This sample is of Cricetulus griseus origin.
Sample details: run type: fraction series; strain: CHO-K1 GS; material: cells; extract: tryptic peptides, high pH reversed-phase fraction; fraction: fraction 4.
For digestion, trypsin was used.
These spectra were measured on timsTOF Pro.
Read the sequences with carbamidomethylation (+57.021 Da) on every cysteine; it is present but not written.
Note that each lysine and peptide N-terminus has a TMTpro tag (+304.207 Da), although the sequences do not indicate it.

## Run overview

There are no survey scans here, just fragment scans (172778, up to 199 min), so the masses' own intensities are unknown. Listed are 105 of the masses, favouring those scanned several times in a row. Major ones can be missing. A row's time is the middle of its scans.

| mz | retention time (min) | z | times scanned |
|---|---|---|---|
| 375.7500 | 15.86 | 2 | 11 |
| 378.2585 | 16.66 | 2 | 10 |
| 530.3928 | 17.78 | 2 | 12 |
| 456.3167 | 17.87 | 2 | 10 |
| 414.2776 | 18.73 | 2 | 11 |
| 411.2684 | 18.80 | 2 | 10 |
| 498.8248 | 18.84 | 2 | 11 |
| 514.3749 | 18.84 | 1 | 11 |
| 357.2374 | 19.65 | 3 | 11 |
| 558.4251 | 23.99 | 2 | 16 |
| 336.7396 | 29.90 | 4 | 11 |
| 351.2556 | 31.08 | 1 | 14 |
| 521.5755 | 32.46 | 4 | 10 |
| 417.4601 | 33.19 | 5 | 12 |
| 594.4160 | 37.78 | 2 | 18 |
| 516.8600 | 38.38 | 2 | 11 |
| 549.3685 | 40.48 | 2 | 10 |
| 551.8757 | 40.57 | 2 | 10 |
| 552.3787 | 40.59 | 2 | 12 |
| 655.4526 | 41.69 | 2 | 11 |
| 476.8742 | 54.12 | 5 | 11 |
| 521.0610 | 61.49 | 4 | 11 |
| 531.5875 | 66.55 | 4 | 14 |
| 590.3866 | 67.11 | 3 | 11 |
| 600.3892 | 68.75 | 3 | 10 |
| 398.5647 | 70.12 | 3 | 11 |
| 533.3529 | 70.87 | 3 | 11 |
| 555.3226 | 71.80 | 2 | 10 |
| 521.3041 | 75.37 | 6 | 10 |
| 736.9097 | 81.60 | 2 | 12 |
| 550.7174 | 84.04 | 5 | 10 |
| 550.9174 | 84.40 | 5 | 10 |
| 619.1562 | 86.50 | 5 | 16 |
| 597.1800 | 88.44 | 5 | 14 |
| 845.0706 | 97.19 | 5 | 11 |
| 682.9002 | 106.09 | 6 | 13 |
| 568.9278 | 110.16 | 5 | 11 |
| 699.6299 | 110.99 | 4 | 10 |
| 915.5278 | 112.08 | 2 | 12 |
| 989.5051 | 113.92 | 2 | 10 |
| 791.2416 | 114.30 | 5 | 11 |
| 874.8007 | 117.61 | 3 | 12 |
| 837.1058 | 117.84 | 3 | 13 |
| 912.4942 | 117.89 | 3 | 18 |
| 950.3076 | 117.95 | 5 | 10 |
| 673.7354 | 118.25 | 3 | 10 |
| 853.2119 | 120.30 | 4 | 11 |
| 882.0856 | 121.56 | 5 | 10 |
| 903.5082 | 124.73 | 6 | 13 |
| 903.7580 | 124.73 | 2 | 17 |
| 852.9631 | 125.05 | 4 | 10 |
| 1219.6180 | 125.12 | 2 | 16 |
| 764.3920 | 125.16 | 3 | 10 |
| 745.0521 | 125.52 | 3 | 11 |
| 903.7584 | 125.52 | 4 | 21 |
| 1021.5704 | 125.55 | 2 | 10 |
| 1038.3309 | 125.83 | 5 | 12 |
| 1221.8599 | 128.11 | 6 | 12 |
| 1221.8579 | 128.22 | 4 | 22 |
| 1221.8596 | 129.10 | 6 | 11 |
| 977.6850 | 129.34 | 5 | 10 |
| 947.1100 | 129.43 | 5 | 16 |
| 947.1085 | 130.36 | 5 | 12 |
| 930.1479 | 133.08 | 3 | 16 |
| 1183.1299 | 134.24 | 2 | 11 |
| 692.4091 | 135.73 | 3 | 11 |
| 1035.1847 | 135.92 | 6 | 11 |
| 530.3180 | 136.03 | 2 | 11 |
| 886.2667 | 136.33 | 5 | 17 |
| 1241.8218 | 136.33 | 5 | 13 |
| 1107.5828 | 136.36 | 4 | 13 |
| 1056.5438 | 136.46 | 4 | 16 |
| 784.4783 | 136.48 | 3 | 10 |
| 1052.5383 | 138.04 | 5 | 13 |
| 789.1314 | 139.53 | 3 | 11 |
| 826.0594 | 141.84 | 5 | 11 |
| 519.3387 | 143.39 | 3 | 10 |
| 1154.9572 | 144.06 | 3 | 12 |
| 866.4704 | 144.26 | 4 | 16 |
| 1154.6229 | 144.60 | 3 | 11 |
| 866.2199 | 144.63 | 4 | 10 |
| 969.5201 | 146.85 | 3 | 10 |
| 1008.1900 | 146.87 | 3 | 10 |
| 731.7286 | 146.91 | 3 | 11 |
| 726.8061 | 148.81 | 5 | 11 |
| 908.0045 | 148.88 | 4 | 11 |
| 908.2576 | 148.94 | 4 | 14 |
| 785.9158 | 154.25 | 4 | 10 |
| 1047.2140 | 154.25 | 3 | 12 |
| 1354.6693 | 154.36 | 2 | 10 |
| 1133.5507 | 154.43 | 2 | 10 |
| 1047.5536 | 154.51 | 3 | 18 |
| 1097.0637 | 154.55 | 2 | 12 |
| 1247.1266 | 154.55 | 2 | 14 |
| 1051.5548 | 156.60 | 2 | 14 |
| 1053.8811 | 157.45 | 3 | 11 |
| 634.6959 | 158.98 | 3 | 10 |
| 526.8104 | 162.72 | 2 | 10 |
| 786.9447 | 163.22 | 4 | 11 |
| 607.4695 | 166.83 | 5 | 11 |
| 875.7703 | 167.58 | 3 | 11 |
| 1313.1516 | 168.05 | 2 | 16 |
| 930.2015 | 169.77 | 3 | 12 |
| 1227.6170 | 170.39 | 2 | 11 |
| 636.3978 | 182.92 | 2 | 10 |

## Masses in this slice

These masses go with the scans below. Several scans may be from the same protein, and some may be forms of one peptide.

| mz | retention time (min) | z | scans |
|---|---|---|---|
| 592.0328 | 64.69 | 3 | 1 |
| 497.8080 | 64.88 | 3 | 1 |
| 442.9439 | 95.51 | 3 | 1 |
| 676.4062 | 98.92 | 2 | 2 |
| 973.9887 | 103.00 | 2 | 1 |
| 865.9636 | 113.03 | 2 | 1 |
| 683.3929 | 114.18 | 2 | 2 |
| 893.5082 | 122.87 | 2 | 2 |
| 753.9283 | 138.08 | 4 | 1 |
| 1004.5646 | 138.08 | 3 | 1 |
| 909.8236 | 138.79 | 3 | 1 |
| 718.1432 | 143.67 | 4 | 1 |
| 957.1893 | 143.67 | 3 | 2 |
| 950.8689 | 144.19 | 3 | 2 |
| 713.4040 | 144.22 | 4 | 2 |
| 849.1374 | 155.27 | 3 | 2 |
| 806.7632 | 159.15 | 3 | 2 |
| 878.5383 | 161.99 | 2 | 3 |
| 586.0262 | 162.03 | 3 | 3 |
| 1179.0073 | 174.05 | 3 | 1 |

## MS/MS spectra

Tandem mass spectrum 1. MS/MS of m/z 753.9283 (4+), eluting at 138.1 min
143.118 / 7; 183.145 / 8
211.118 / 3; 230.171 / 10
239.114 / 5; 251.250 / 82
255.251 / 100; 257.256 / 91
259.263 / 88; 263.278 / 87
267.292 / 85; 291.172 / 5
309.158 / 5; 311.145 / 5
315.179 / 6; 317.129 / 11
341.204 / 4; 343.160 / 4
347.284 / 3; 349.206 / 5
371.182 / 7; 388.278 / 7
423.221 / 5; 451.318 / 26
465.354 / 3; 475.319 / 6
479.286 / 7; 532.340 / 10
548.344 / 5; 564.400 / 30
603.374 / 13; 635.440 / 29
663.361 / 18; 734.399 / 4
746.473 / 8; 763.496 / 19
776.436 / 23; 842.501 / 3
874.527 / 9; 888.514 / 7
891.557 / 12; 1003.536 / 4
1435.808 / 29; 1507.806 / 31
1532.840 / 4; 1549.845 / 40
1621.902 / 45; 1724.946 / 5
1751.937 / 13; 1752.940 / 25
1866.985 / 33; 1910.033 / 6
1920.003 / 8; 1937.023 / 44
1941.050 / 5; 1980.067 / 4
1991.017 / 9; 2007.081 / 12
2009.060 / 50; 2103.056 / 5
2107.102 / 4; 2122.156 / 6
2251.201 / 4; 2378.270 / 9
What each peak is:
451.318 → y1
564.400 → y2
635.440 → y3
763.496 → y4
891.557 → y5
475.319 → b2
532.340 → b3
603.374 → b4
888.514 → b7
1003.536 → b8
1621.902 → b11
1752.940 → b12
1866.985 → b13
2009.060 → b15
2122.156 → b16
2378.270 → b18
746.473 → y4-NH3
874.527 → y5-NH3
1532.840 → b10-H2O
1920.003 → b14-H2O
1724.946 → a12
317.129 → int AMN
663.361 → int DKD
734.399 → int DKDA
Candidate: GLGADGLDKDAMNAAIQQAIK (99%)
From: Cytoplasmic 60S subunit biogenesis factor ZNF622 (H671_2g5611, A0A061IK39)

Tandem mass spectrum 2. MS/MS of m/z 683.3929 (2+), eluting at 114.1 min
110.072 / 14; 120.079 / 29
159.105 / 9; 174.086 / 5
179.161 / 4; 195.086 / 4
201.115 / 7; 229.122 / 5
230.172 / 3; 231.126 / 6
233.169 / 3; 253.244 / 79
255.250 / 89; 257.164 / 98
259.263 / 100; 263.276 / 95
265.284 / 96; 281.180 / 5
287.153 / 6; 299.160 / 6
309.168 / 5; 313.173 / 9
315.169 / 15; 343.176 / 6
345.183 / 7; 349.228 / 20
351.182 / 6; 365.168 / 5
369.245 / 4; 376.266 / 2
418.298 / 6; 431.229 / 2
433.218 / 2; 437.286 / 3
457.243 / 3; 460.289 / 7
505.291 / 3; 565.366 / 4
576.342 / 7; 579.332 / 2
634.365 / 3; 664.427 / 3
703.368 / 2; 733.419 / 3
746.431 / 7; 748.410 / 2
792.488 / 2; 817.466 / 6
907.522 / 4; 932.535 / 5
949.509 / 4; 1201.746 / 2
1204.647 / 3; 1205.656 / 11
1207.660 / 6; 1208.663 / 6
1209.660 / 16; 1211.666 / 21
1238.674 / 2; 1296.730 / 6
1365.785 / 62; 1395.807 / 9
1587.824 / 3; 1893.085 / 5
What each peak is:
748.410 → y6
932.535 → y8
505.291 → b2
746.431 → b4
817.466 → b5
120.079 → imm. F
Candidate: EALQAFLNR (90%)
From: Dehydrogenase/reductase SDR family member 6 (A0A8C2LM12)

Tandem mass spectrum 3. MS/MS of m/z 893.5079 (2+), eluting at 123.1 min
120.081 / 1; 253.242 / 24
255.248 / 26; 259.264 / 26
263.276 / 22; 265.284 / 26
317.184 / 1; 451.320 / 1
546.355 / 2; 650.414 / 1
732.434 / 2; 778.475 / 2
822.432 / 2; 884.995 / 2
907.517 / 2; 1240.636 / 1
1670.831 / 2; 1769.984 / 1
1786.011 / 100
What each peak is:
451.320 → y1
650.414 → y3
778.475 → y4
907.517 → y5
546.355 → b2
732.434 → b3
884.995 → prec-NH3²⁺
1786.011 → prec
120.081 → imm. F
Candidate: LQWFEQQAK (90%)
From: Cytoplasmic 60S subunit biogenesis factor ZNF622 (H671_2g5611, A0A061IK39)

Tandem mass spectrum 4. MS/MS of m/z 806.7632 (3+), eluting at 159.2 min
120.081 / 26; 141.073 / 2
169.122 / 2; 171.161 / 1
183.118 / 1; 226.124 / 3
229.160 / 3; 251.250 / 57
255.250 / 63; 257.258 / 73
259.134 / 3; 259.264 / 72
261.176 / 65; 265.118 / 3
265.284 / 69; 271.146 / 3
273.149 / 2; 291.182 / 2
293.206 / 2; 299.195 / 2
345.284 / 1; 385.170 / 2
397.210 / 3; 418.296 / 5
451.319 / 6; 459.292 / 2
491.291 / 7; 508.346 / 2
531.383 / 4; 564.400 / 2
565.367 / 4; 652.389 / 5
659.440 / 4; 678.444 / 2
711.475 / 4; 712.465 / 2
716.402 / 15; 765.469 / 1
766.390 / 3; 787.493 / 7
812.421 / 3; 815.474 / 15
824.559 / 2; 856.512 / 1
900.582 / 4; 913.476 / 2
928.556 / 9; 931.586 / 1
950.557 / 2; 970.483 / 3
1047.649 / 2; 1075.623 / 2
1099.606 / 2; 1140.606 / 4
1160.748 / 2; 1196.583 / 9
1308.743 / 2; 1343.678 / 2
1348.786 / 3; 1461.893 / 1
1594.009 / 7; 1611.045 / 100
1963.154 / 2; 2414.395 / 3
What each peak is:
451.319 → y1
565.367 → y2
652.389 → y3
812.421 → y4
913.476 → y5
970.483 → y6
1196.583 → y8
1343.678 → y9
491.291 → b1
716.402 → b3
815.474 → b4
928.556 → b5
1075.623 → b6
120.081 → imm. F
Candidate: WPQVLFFPEGTCSNK (90%)
From: Lysophosphatidylcholine acyltransferase 4 (Lpcat4, A0A3L7HFB2)
Probably co-isolated: LLQQLFLK (2+), giving b2 531.383, y2 564.400, b3 659.440, y3 711.475, b4 787.493, y4 824.559, b5 900.582, b6 1047.649

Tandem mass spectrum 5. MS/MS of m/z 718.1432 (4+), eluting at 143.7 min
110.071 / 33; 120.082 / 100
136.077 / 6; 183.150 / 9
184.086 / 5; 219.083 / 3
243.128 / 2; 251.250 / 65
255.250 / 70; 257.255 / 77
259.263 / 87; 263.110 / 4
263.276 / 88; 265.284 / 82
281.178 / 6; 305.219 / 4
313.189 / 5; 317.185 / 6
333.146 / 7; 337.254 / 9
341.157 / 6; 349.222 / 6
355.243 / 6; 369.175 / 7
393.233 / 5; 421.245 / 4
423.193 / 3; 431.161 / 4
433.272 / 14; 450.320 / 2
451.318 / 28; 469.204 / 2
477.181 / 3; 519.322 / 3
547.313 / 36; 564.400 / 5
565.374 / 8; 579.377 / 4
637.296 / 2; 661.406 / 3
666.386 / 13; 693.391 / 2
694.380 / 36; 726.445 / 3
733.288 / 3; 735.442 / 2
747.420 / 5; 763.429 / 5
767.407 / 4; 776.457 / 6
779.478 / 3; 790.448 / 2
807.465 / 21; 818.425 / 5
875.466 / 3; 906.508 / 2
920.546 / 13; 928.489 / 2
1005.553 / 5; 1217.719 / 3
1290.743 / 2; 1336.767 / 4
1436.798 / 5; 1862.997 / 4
What each peak is:
451.318 → y1
564.400 → y2
1217.719 → y8
433.272 → b1
547.313 → b2
694.380 → b3
807.465 → b4
920.546 → b5
1862.997 → b13
1336.767 → y9-H2O
790.448 → b4-NH3
519.322 → a2
666.386 → a3
110.071 → imm. H
120.082 → imm. F
Candidate: QNFLLFDMTTHPLTNNNIK (99%)
From: Golgi phosphoprotein 3 (Golph3, A0A8C2LMU6)

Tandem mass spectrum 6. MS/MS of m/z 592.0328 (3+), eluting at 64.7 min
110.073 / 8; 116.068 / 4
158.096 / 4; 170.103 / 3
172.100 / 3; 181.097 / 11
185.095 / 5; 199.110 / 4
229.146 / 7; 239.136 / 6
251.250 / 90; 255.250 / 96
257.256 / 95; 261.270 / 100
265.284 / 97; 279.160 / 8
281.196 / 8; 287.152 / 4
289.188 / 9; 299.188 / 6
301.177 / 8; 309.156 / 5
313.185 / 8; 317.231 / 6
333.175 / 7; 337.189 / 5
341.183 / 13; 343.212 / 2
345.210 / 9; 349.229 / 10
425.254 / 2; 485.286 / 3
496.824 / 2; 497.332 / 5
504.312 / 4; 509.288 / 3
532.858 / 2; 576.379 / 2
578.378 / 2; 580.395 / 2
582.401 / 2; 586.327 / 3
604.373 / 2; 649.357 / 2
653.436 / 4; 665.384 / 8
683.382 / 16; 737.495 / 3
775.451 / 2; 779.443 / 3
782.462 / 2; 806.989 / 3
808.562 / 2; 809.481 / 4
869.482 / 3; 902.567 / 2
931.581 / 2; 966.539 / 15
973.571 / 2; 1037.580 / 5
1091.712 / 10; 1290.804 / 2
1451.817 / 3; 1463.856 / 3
What each peak is:
343.212 → y3
485.286 → y5
586.327 → y6
683.382 → y7
782.462 → y8
869.482 → y9
966.539 → y10
1037.580 → y11
808.562 → b2
496.824 → b4²⁺
1091.712 → b5
199.110 → y4-NH3²⁺
665.384 → y7-H2O
Candidate: KAPSVPTAAAPR (90%)
From: Cytoplasmic 60S subunit biogenesis factor ZNF622 (H671_2g5611, A0A061IK39)

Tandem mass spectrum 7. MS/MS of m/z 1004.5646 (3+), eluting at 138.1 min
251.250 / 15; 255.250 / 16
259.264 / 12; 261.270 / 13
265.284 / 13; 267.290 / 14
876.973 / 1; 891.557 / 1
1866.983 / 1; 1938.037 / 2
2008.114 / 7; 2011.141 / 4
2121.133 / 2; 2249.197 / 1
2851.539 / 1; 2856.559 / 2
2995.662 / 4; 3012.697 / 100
What each peak is:
891.557 → y5
2121.133 → b16
2249.197 → b17
Candidate: GLGADGLDKDAM(ox)N(-nh3)AAIQQAIK (30%); or something else (70%)
From: Cytoplasmic 60S subunit biogenesis factor ZNF622 (H671_2g5611, A0A061IK39), if the peptide is right

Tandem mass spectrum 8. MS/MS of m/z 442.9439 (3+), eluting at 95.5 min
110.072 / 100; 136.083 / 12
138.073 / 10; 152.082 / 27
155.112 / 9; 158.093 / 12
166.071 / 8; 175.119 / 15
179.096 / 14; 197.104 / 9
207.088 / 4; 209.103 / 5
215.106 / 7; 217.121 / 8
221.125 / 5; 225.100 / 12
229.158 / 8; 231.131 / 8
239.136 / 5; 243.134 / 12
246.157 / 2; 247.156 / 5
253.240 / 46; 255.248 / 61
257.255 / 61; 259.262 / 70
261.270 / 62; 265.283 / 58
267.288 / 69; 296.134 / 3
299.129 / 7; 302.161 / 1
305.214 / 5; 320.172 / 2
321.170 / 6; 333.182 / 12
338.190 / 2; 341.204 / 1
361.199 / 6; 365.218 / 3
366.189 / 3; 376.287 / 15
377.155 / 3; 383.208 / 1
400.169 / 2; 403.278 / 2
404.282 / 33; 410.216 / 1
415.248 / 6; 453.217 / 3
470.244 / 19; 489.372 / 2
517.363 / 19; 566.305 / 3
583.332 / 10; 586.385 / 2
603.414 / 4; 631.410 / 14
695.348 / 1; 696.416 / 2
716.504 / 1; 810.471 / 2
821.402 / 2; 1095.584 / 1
What each peak is:
175.119 → y1
246.157 → y2
383.208 → y3
470.244 → y4
583.332 → y5
696.416 → y6
810.471 → y7
404.282 → b1
517.363 → b2
631.410 → b3
158.093 → y1-NH3
366.189 → y3-NH3
453.217 → y4-NH3
566.305 → y5-NH3
376.287 → a1
489.372 → a2
603.414 → a3
296.134 → int SHA
110.072 → imm. H
305.214 → tag ion
Candidate: VLNIISHAR (99%)
From: 39S ribosomal protein L37, mitochondrial (I79_001002, G3GTL7)

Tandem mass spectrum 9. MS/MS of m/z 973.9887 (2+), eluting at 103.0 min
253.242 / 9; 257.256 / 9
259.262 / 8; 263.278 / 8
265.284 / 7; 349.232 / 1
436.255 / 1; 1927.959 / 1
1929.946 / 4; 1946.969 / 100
What each peak is:
436.255 → b1
1946.969 → prec
Candidate: MSAQNYSLATTWNR (60%); or something else (40%)
From: 39S ribosomal protein L37, mitochondrial (I79_001002, G3GTL7), if the peptide is right

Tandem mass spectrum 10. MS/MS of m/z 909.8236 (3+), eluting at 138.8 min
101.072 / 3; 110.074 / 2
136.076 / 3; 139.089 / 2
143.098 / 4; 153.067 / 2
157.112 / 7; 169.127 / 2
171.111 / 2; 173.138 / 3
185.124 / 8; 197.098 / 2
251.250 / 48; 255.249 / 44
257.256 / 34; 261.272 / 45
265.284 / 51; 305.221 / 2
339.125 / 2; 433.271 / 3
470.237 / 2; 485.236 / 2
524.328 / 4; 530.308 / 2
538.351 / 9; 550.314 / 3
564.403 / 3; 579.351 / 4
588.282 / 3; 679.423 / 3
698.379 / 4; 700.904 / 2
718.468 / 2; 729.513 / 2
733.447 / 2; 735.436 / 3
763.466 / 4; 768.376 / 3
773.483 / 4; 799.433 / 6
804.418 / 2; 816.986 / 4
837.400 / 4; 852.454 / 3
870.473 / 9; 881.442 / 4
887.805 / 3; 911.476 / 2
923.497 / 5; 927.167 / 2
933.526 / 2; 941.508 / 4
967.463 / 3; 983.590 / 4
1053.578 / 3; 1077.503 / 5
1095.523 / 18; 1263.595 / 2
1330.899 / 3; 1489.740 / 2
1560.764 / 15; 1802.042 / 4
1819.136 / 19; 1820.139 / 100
What each peak is:
538.351 → y2
698.379 → y3
799.433 → y4
870.473 → y5
941.508 → y6
550.314 → b3
967.463 → b7
1095.523 → b8
1489.740 → b12
1560.764 → b13
852.454 → y5-H2O
923.497 → y6-H2O
1077.503 → b8-H2O
101.072 → imm. Q
Candidate: TSGSQDSQPSPLALLAATCSK (99%)
From: Trans-acting transcription factor 4 (Sp4, A0A8C2MQY6)

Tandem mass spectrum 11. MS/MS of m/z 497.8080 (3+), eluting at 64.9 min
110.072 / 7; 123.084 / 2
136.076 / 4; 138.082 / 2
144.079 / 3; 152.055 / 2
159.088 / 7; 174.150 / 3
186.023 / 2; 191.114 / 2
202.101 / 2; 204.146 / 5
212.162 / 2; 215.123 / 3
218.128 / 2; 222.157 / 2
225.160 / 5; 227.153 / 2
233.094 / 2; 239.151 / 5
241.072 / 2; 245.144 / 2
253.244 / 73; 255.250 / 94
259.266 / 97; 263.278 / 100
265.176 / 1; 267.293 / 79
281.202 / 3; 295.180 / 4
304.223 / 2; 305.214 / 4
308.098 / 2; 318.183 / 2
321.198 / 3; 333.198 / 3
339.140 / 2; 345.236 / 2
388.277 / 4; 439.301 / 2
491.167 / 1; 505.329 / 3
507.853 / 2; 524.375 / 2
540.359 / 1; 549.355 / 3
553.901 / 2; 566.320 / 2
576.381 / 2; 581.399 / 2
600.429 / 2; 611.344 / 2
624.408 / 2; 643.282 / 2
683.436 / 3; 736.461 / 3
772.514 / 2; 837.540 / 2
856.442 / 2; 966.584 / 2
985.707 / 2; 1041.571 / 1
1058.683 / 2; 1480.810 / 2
What each peak is: no ion series assigned
Candidate: no confident match

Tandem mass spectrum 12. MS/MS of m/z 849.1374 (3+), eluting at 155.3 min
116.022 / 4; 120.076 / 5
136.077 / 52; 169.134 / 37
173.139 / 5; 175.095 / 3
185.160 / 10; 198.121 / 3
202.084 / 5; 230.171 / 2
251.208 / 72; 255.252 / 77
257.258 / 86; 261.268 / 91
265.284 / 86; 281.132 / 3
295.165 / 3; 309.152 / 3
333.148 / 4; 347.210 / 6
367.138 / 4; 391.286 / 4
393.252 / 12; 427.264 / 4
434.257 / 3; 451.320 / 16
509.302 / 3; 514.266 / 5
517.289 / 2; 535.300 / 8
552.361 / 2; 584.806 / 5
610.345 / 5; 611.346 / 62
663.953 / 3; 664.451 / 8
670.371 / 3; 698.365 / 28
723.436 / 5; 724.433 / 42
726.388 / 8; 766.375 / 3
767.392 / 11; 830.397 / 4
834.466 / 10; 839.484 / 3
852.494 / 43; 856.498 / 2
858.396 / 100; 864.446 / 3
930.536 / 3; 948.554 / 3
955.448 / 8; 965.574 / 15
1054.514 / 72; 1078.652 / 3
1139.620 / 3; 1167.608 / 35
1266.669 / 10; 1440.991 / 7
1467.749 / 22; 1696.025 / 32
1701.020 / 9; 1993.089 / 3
What each peak is:
451.320 → y1
611.346 → y2
724.433 → y3
852.494 → y4
965.574 → y5
1078.652 → y6
434.257 → b1
535.300 → b2
698.365 → b3
858.396 → b4
955.448 → b5
1054.514 → b6
1167.608 → b7
1266.669 → b8
1467.749 → b10
948.554 → y5-NH3
1993.089 → y14-H2O
517.289 → b2-H2O
670.371 → a3
830.397 → a4
136.077 → imm. Y
Candidate: ETYCPVIVNSLIQLCK (99%)
From: 39S ribosomal protein L37, mitochondrial (I79_001002, G3GTL7)

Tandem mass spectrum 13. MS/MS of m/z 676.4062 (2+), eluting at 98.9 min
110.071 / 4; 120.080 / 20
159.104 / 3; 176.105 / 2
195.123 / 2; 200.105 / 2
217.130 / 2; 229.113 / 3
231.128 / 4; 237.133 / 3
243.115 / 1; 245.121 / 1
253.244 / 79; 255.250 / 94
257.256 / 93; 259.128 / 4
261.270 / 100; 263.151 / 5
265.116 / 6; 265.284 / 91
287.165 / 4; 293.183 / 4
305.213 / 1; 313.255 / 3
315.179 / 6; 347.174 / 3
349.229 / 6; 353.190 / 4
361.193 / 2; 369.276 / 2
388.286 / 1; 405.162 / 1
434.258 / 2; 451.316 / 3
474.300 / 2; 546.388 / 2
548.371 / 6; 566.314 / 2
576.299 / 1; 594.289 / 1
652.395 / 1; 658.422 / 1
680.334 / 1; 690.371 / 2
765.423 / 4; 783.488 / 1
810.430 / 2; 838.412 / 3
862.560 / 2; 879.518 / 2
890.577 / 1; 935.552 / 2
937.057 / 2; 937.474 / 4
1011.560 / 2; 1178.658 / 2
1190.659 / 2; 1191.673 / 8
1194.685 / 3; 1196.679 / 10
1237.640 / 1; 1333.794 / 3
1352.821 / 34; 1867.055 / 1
What each peak is:
474.300 → y4
658.422 → y6
765.423 → b4
245.121 → y2-NH3
120.080 → imm. F
305.213 → tag ion
Candidate: FNQAILVSR (90%)
From: Lysophosphatidylcholine acyltransferase 4 (Lpcat4, A0A3L7HFB2)

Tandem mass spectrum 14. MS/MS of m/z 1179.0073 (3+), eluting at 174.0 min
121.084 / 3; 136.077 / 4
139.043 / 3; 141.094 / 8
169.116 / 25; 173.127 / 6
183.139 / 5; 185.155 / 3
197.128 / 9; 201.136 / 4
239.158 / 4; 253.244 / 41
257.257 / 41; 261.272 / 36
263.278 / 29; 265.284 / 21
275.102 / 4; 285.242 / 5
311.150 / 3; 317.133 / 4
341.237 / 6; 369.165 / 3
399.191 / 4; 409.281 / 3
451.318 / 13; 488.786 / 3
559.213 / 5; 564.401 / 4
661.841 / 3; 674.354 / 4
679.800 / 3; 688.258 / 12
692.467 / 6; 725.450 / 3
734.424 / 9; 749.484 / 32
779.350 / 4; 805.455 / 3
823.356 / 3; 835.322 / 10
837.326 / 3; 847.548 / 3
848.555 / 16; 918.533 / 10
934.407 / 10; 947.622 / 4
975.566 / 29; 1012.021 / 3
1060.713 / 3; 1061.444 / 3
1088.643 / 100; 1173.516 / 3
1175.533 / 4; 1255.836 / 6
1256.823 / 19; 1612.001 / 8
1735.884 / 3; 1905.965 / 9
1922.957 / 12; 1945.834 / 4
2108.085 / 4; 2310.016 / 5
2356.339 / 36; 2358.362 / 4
What each peak is:
451.318 → y1
564.401 → y2
692.467 → y3
749.484 → y4
848.555 → y5
947.622 → y6
1060.713 → y7
1256.823 → y9
734.424 → b4
805.455 → b5
918.533 → b6
975.566 → b7
1088.643 → b8
1922.957 → b15
1905.965 → b15-NH3
409.281 → int PVIV
688.258 → int PATECE
Candidate: VMAQALGIPATECEFVGSLPVIVVGQLK (99%)
From: Lysophosphatidylcholine acyltransferase 4 (Lpcat4, A0A3L7HFB2)

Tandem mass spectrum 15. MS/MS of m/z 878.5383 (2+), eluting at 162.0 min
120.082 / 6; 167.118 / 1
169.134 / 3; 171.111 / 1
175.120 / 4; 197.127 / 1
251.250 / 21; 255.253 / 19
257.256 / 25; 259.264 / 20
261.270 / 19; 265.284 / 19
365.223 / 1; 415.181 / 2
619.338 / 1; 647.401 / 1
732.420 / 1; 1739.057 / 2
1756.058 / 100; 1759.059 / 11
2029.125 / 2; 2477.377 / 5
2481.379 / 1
What each peak is:
175.120 → y1
619.338 → b3
732.420 → b4
1756.058 → prec
Candidate: AENLSVPVIGALLR (60%); or something else (40%)
From: Lysophosphatidylcholine acyltransferase 4 (Lpcat4, A0A3L7HFB2), if the peptide is right

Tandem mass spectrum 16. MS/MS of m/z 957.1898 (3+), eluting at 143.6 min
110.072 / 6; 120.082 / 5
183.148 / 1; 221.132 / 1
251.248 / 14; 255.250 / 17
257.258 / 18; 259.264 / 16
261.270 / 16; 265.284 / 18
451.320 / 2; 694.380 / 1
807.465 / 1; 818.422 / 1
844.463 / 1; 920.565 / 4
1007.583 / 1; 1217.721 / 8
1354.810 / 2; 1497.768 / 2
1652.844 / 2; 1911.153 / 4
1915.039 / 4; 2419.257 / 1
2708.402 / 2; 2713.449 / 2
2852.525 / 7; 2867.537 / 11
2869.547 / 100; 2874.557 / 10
Same neutral mass as scan 5, in a different charge state and at about the same time. The peaks in common include that scan's b3, b4, b5, y1 and y8.
What each peak is:
451.320 → y1
1007.583 → y6
1217.721 → y8
844.463 → y12²⁺
694.380 → b3
807.465 → b4
920.565 → b5
1652.844 → b11
2419.257 → b18
1497.768 → b10-H2O
818.422 → b11-NH3²⁺
2869.547 → prec
110.072 → imm. H
120.082 → imm. F
Candidate: QNFLLFDMTTHPLTNNNIK (90%)
From: Golgi phosphoprotein 3 (Golph3, A0A8C2LMU6)

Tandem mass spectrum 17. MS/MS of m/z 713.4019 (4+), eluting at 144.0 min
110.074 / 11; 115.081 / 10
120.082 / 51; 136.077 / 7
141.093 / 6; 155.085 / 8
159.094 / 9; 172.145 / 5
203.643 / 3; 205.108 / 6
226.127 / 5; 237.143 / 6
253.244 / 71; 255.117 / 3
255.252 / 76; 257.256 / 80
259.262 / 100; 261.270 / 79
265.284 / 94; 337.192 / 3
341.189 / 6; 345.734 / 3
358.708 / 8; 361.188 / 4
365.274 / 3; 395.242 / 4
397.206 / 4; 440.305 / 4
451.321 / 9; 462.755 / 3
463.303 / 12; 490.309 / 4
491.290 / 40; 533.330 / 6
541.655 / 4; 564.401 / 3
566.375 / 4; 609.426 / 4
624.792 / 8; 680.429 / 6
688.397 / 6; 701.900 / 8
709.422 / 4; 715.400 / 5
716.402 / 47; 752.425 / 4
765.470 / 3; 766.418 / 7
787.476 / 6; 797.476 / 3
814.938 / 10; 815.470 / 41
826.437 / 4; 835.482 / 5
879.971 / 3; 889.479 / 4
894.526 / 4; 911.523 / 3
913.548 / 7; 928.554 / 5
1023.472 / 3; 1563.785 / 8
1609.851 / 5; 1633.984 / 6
Relative to scan 4, the neutral mass is about 432.31 Da heavier. The peaks in common include that scan's b1, b3, b4, b5 and y1.
What each peak is:
451.321 → y1
701.900 → y7²⁺
766.418 → y8²⁺
814.938 → y9²⁺
491.290 → b1
716.402 → b3
815.470 → b4
928.554 → b5
879.971 → y10-NH3²⁺
911.523 → b5-NH3
463.303 → a1
787.476 → a4
120.082 → imm. F
159.094 → imm. W
Candidate: WPQVLFFPEGTCSNKK (99%)
From: Lysophosphatidylcholine acyltransferase 4 (Lpcat4, A0A3L7HFB2)

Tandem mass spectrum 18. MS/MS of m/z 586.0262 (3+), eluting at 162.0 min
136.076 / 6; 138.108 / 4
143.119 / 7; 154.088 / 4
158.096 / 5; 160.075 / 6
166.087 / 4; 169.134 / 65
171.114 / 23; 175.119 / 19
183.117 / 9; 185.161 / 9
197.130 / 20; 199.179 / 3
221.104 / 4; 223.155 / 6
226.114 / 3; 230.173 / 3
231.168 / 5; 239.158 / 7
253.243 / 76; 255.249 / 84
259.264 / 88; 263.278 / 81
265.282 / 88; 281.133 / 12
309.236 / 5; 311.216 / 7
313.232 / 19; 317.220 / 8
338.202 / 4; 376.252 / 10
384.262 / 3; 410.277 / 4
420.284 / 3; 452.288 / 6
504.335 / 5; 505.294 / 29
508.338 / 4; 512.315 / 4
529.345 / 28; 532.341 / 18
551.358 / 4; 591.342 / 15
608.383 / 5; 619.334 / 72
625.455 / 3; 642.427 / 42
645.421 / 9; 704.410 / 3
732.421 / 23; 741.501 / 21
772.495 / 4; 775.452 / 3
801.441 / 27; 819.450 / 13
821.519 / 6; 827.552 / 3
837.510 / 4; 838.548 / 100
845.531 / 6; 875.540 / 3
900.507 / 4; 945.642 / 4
What each peak is:
175.119 → y1
529.345 → y5
642.427 → y6
741.501 → y7
838.548 → y8
376.252 → b1
505.294 → b2
619.334 → b3
732.421 → b4
819.450 → b5
384.262 → y3-NH3
512.315 → y5-NH3
821.519 → y8-NH3
801.441 → b5-H2O
900.507 → b6-H2O
591.342 → a3
551.358 → int PVIGAL
Candidate: AENLSVPVIGALLR (99%)
From: Lysophosphatidylcholine acyltransferase 4 (Lpcat4, A0A3L7HFB2)

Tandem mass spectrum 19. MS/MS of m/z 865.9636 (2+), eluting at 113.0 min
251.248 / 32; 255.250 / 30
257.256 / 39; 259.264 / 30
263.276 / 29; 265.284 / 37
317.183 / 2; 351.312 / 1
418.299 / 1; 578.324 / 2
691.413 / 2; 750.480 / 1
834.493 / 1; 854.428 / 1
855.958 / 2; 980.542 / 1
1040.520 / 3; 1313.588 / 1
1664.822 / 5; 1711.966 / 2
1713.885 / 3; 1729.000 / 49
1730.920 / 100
What each peak is:
854.428 → y4
1040.520 → y5
418.299 → b1
578.324 → b2
691.413 → b3
1730.920 → prec
Candidate: ICLWCNEK (90%)
From: Cytoplasmic 60S subunit biogenesis factor ZNF622 (H671_2g5611, A0A061IK39)

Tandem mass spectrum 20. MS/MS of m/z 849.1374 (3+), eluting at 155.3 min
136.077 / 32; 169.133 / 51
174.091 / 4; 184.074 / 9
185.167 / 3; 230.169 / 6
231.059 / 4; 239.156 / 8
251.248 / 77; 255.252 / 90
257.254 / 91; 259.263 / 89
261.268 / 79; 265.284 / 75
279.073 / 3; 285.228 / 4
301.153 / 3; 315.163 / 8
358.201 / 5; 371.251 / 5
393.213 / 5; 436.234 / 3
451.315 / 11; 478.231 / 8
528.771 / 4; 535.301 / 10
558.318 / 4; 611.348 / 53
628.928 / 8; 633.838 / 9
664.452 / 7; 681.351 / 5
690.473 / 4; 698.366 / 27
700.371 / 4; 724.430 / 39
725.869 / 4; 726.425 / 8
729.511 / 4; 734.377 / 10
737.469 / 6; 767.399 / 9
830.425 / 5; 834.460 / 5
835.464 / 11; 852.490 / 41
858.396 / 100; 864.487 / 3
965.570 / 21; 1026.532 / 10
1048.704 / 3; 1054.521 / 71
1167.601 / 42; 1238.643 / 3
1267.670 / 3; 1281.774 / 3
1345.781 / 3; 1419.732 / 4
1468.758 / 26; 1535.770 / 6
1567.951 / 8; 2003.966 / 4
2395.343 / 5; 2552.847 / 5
The same precursor as scan 12 and at about the same time. Shared peaks include scan 12's b4, b6, b7, y1, y2, y3, y4 and y5.
What each peak is:
451.315 → y1
611.348 → y2
724.430 → y3
852.490 → y4
965.570 → y5
535.301 → b2
698.366 → b3
858.396 → b4
1054.521 → b6
1167.601 → b7
835.464 → y4-NH3
315.163 → int NSL
136.077 → imm. Y
Candidate: ETYCPVIVNSLIQLCK (99%)
From: 39S ribosomal protein L37, mitochondrial (I79_001002, G3GTL7)

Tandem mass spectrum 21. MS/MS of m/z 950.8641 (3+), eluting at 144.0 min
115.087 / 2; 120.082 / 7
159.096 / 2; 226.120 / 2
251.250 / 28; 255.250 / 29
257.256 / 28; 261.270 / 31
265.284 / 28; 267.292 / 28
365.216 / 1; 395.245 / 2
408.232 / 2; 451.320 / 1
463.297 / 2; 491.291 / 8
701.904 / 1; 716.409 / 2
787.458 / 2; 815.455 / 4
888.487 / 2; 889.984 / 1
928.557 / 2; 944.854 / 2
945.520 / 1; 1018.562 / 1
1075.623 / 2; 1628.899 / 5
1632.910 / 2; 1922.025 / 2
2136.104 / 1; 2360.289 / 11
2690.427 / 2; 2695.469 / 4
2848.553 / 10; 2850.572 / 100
Same neutral mass as scan 17, at another charge and at about the same time. Shared peaks include that scan's b1, b3, b5, y1 and y7²⁺.
What each peak is:
451.320 → y1
701.904 → y7²⁺
1628.899 → y9
888.487 → y10²⁺
1018.562 → y12²⁺
2360.289 → y15
491.291 → b1
716.409 → b3
928.557 → b5
1075.623 → b6
463.297 → a1
944.854 → prec-H2O³⁺
2850.572 → prec
120.082 → imm. F
Candidate: WPQVLFFPEGTCSNKK (90%)
From: Lysophosphatidylcholine acyltransferase 4 (Lpcat4, A0A3L7HFB2)

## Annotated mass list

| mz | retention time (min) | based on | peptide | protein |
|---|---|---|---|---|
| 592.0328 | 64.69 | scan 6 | KAPSVPTAAAPR | Cytoplasmic 60S subunit biogenesis factor ZNF622 (A0A061IK39) |
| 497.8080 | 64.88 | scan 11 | unknown | - |
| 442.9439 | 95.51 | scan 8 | VLNIISHAR | 39S ribosomal protein L37, mitochondrial (G3GTL7) |
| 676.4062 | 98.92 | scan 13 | FNQAILVSR | Lpcat4 |
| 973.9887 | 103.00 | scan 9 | MSAQNYSLATTWNR (uncertain) | 39S ribosomal protein L37, mitochondrial (G3GTL7), if the peptide is right |
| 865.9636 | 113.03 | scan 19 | ICLWCNEK | Cytoplasmic 60S subunit biogenesis factor ZNF622 (A0A061IK39) |
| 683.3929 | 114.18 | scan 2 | EALQAFLNR | Dehydrogenase/reductase SDR family member 6 (A0A8C2LM12) |
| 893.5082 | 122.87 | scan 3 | LQWFEQQAK | Cytoplasmic 60S subunit biogenesis factor ZNF622 (A0A061IK39) |
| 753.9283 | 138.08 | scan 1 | GLGADGLDKDAMNAAIQQAIK | Cytoplasmic 60S subunit biogenesis factor ZNF622 (A0A061IK39) |
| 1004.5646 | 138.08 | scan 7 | GLGADGLDKDAM(ox)N(-nh3)AAIQQAIK (only a guess) | Cytoplasmic 60S subunit biogenesis factor ZNF622 (A0A061IK39), if the peptide is right |
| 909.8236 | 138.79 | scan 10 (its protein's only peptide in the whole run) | TSGSQDSQPSPLALLAATCSK | Sp4 (rests on one peptide) |
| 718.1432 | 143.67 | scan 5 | QNFLLFDMTTHPLTNNNIK | Golph3 |
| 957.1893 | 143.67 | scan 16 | QNFLLFDMTTHPLTNNNIK | Golph3 |
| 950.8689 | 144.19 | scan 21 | WPQVLFFPEGTCSNKK | Lpcat4 |
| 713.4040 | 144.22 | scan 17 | WPQVLFFPEGTCSNKK | Lpcat4 |
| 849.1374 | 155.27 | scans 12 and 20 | ETYCPVIVNSLIQLCK | 39S ribosomal protein L37, mitochondrial (G3GTL7) |
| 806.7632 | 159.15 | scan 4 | WPQVLFFPEGTCSNK | Lpcat4 |
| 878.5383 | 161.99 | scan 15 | AENLSVPVIGALLR (uncertain) | Lpcat4, if the peptide is right |
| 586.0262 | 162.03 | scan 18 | AENLSVPVIGALLR | Lpcat4 |
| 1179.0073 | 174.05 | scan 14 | VMAQALGIPATECEFVGSLPVIVVGQLK | Lpcat4 |

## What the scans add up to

- Scans 1, 3, 6 and 19: 4 peptides of Cytoplasmic 60S subunit biogenesis factor ZNF622 (H671_2g5611, A0A061IK39). These scans cover residues 119-139, 148-159, 185-193 and 305-312 of its 519 residues. Scan 7 may belong here too.
- Scans 4, 13, 14, 17, 18 and 21: 5 peptides of Lysophosphatidylcholine acyltransferase 4 (Lpcat4, A0A3L7HFB2). These scans cover residues 150-172, 195-210 and 292-319 of its 524 residues. Scan 15 may belong here too.
- Scans 8, 12 and 20: 2 peptides of 39S ribosomal protein L37, mitochondrial (I79_001002, G3GTL7). These scans cover residues 154-162 and 174-189 of its 441 residues. Scan 9 may belong here too.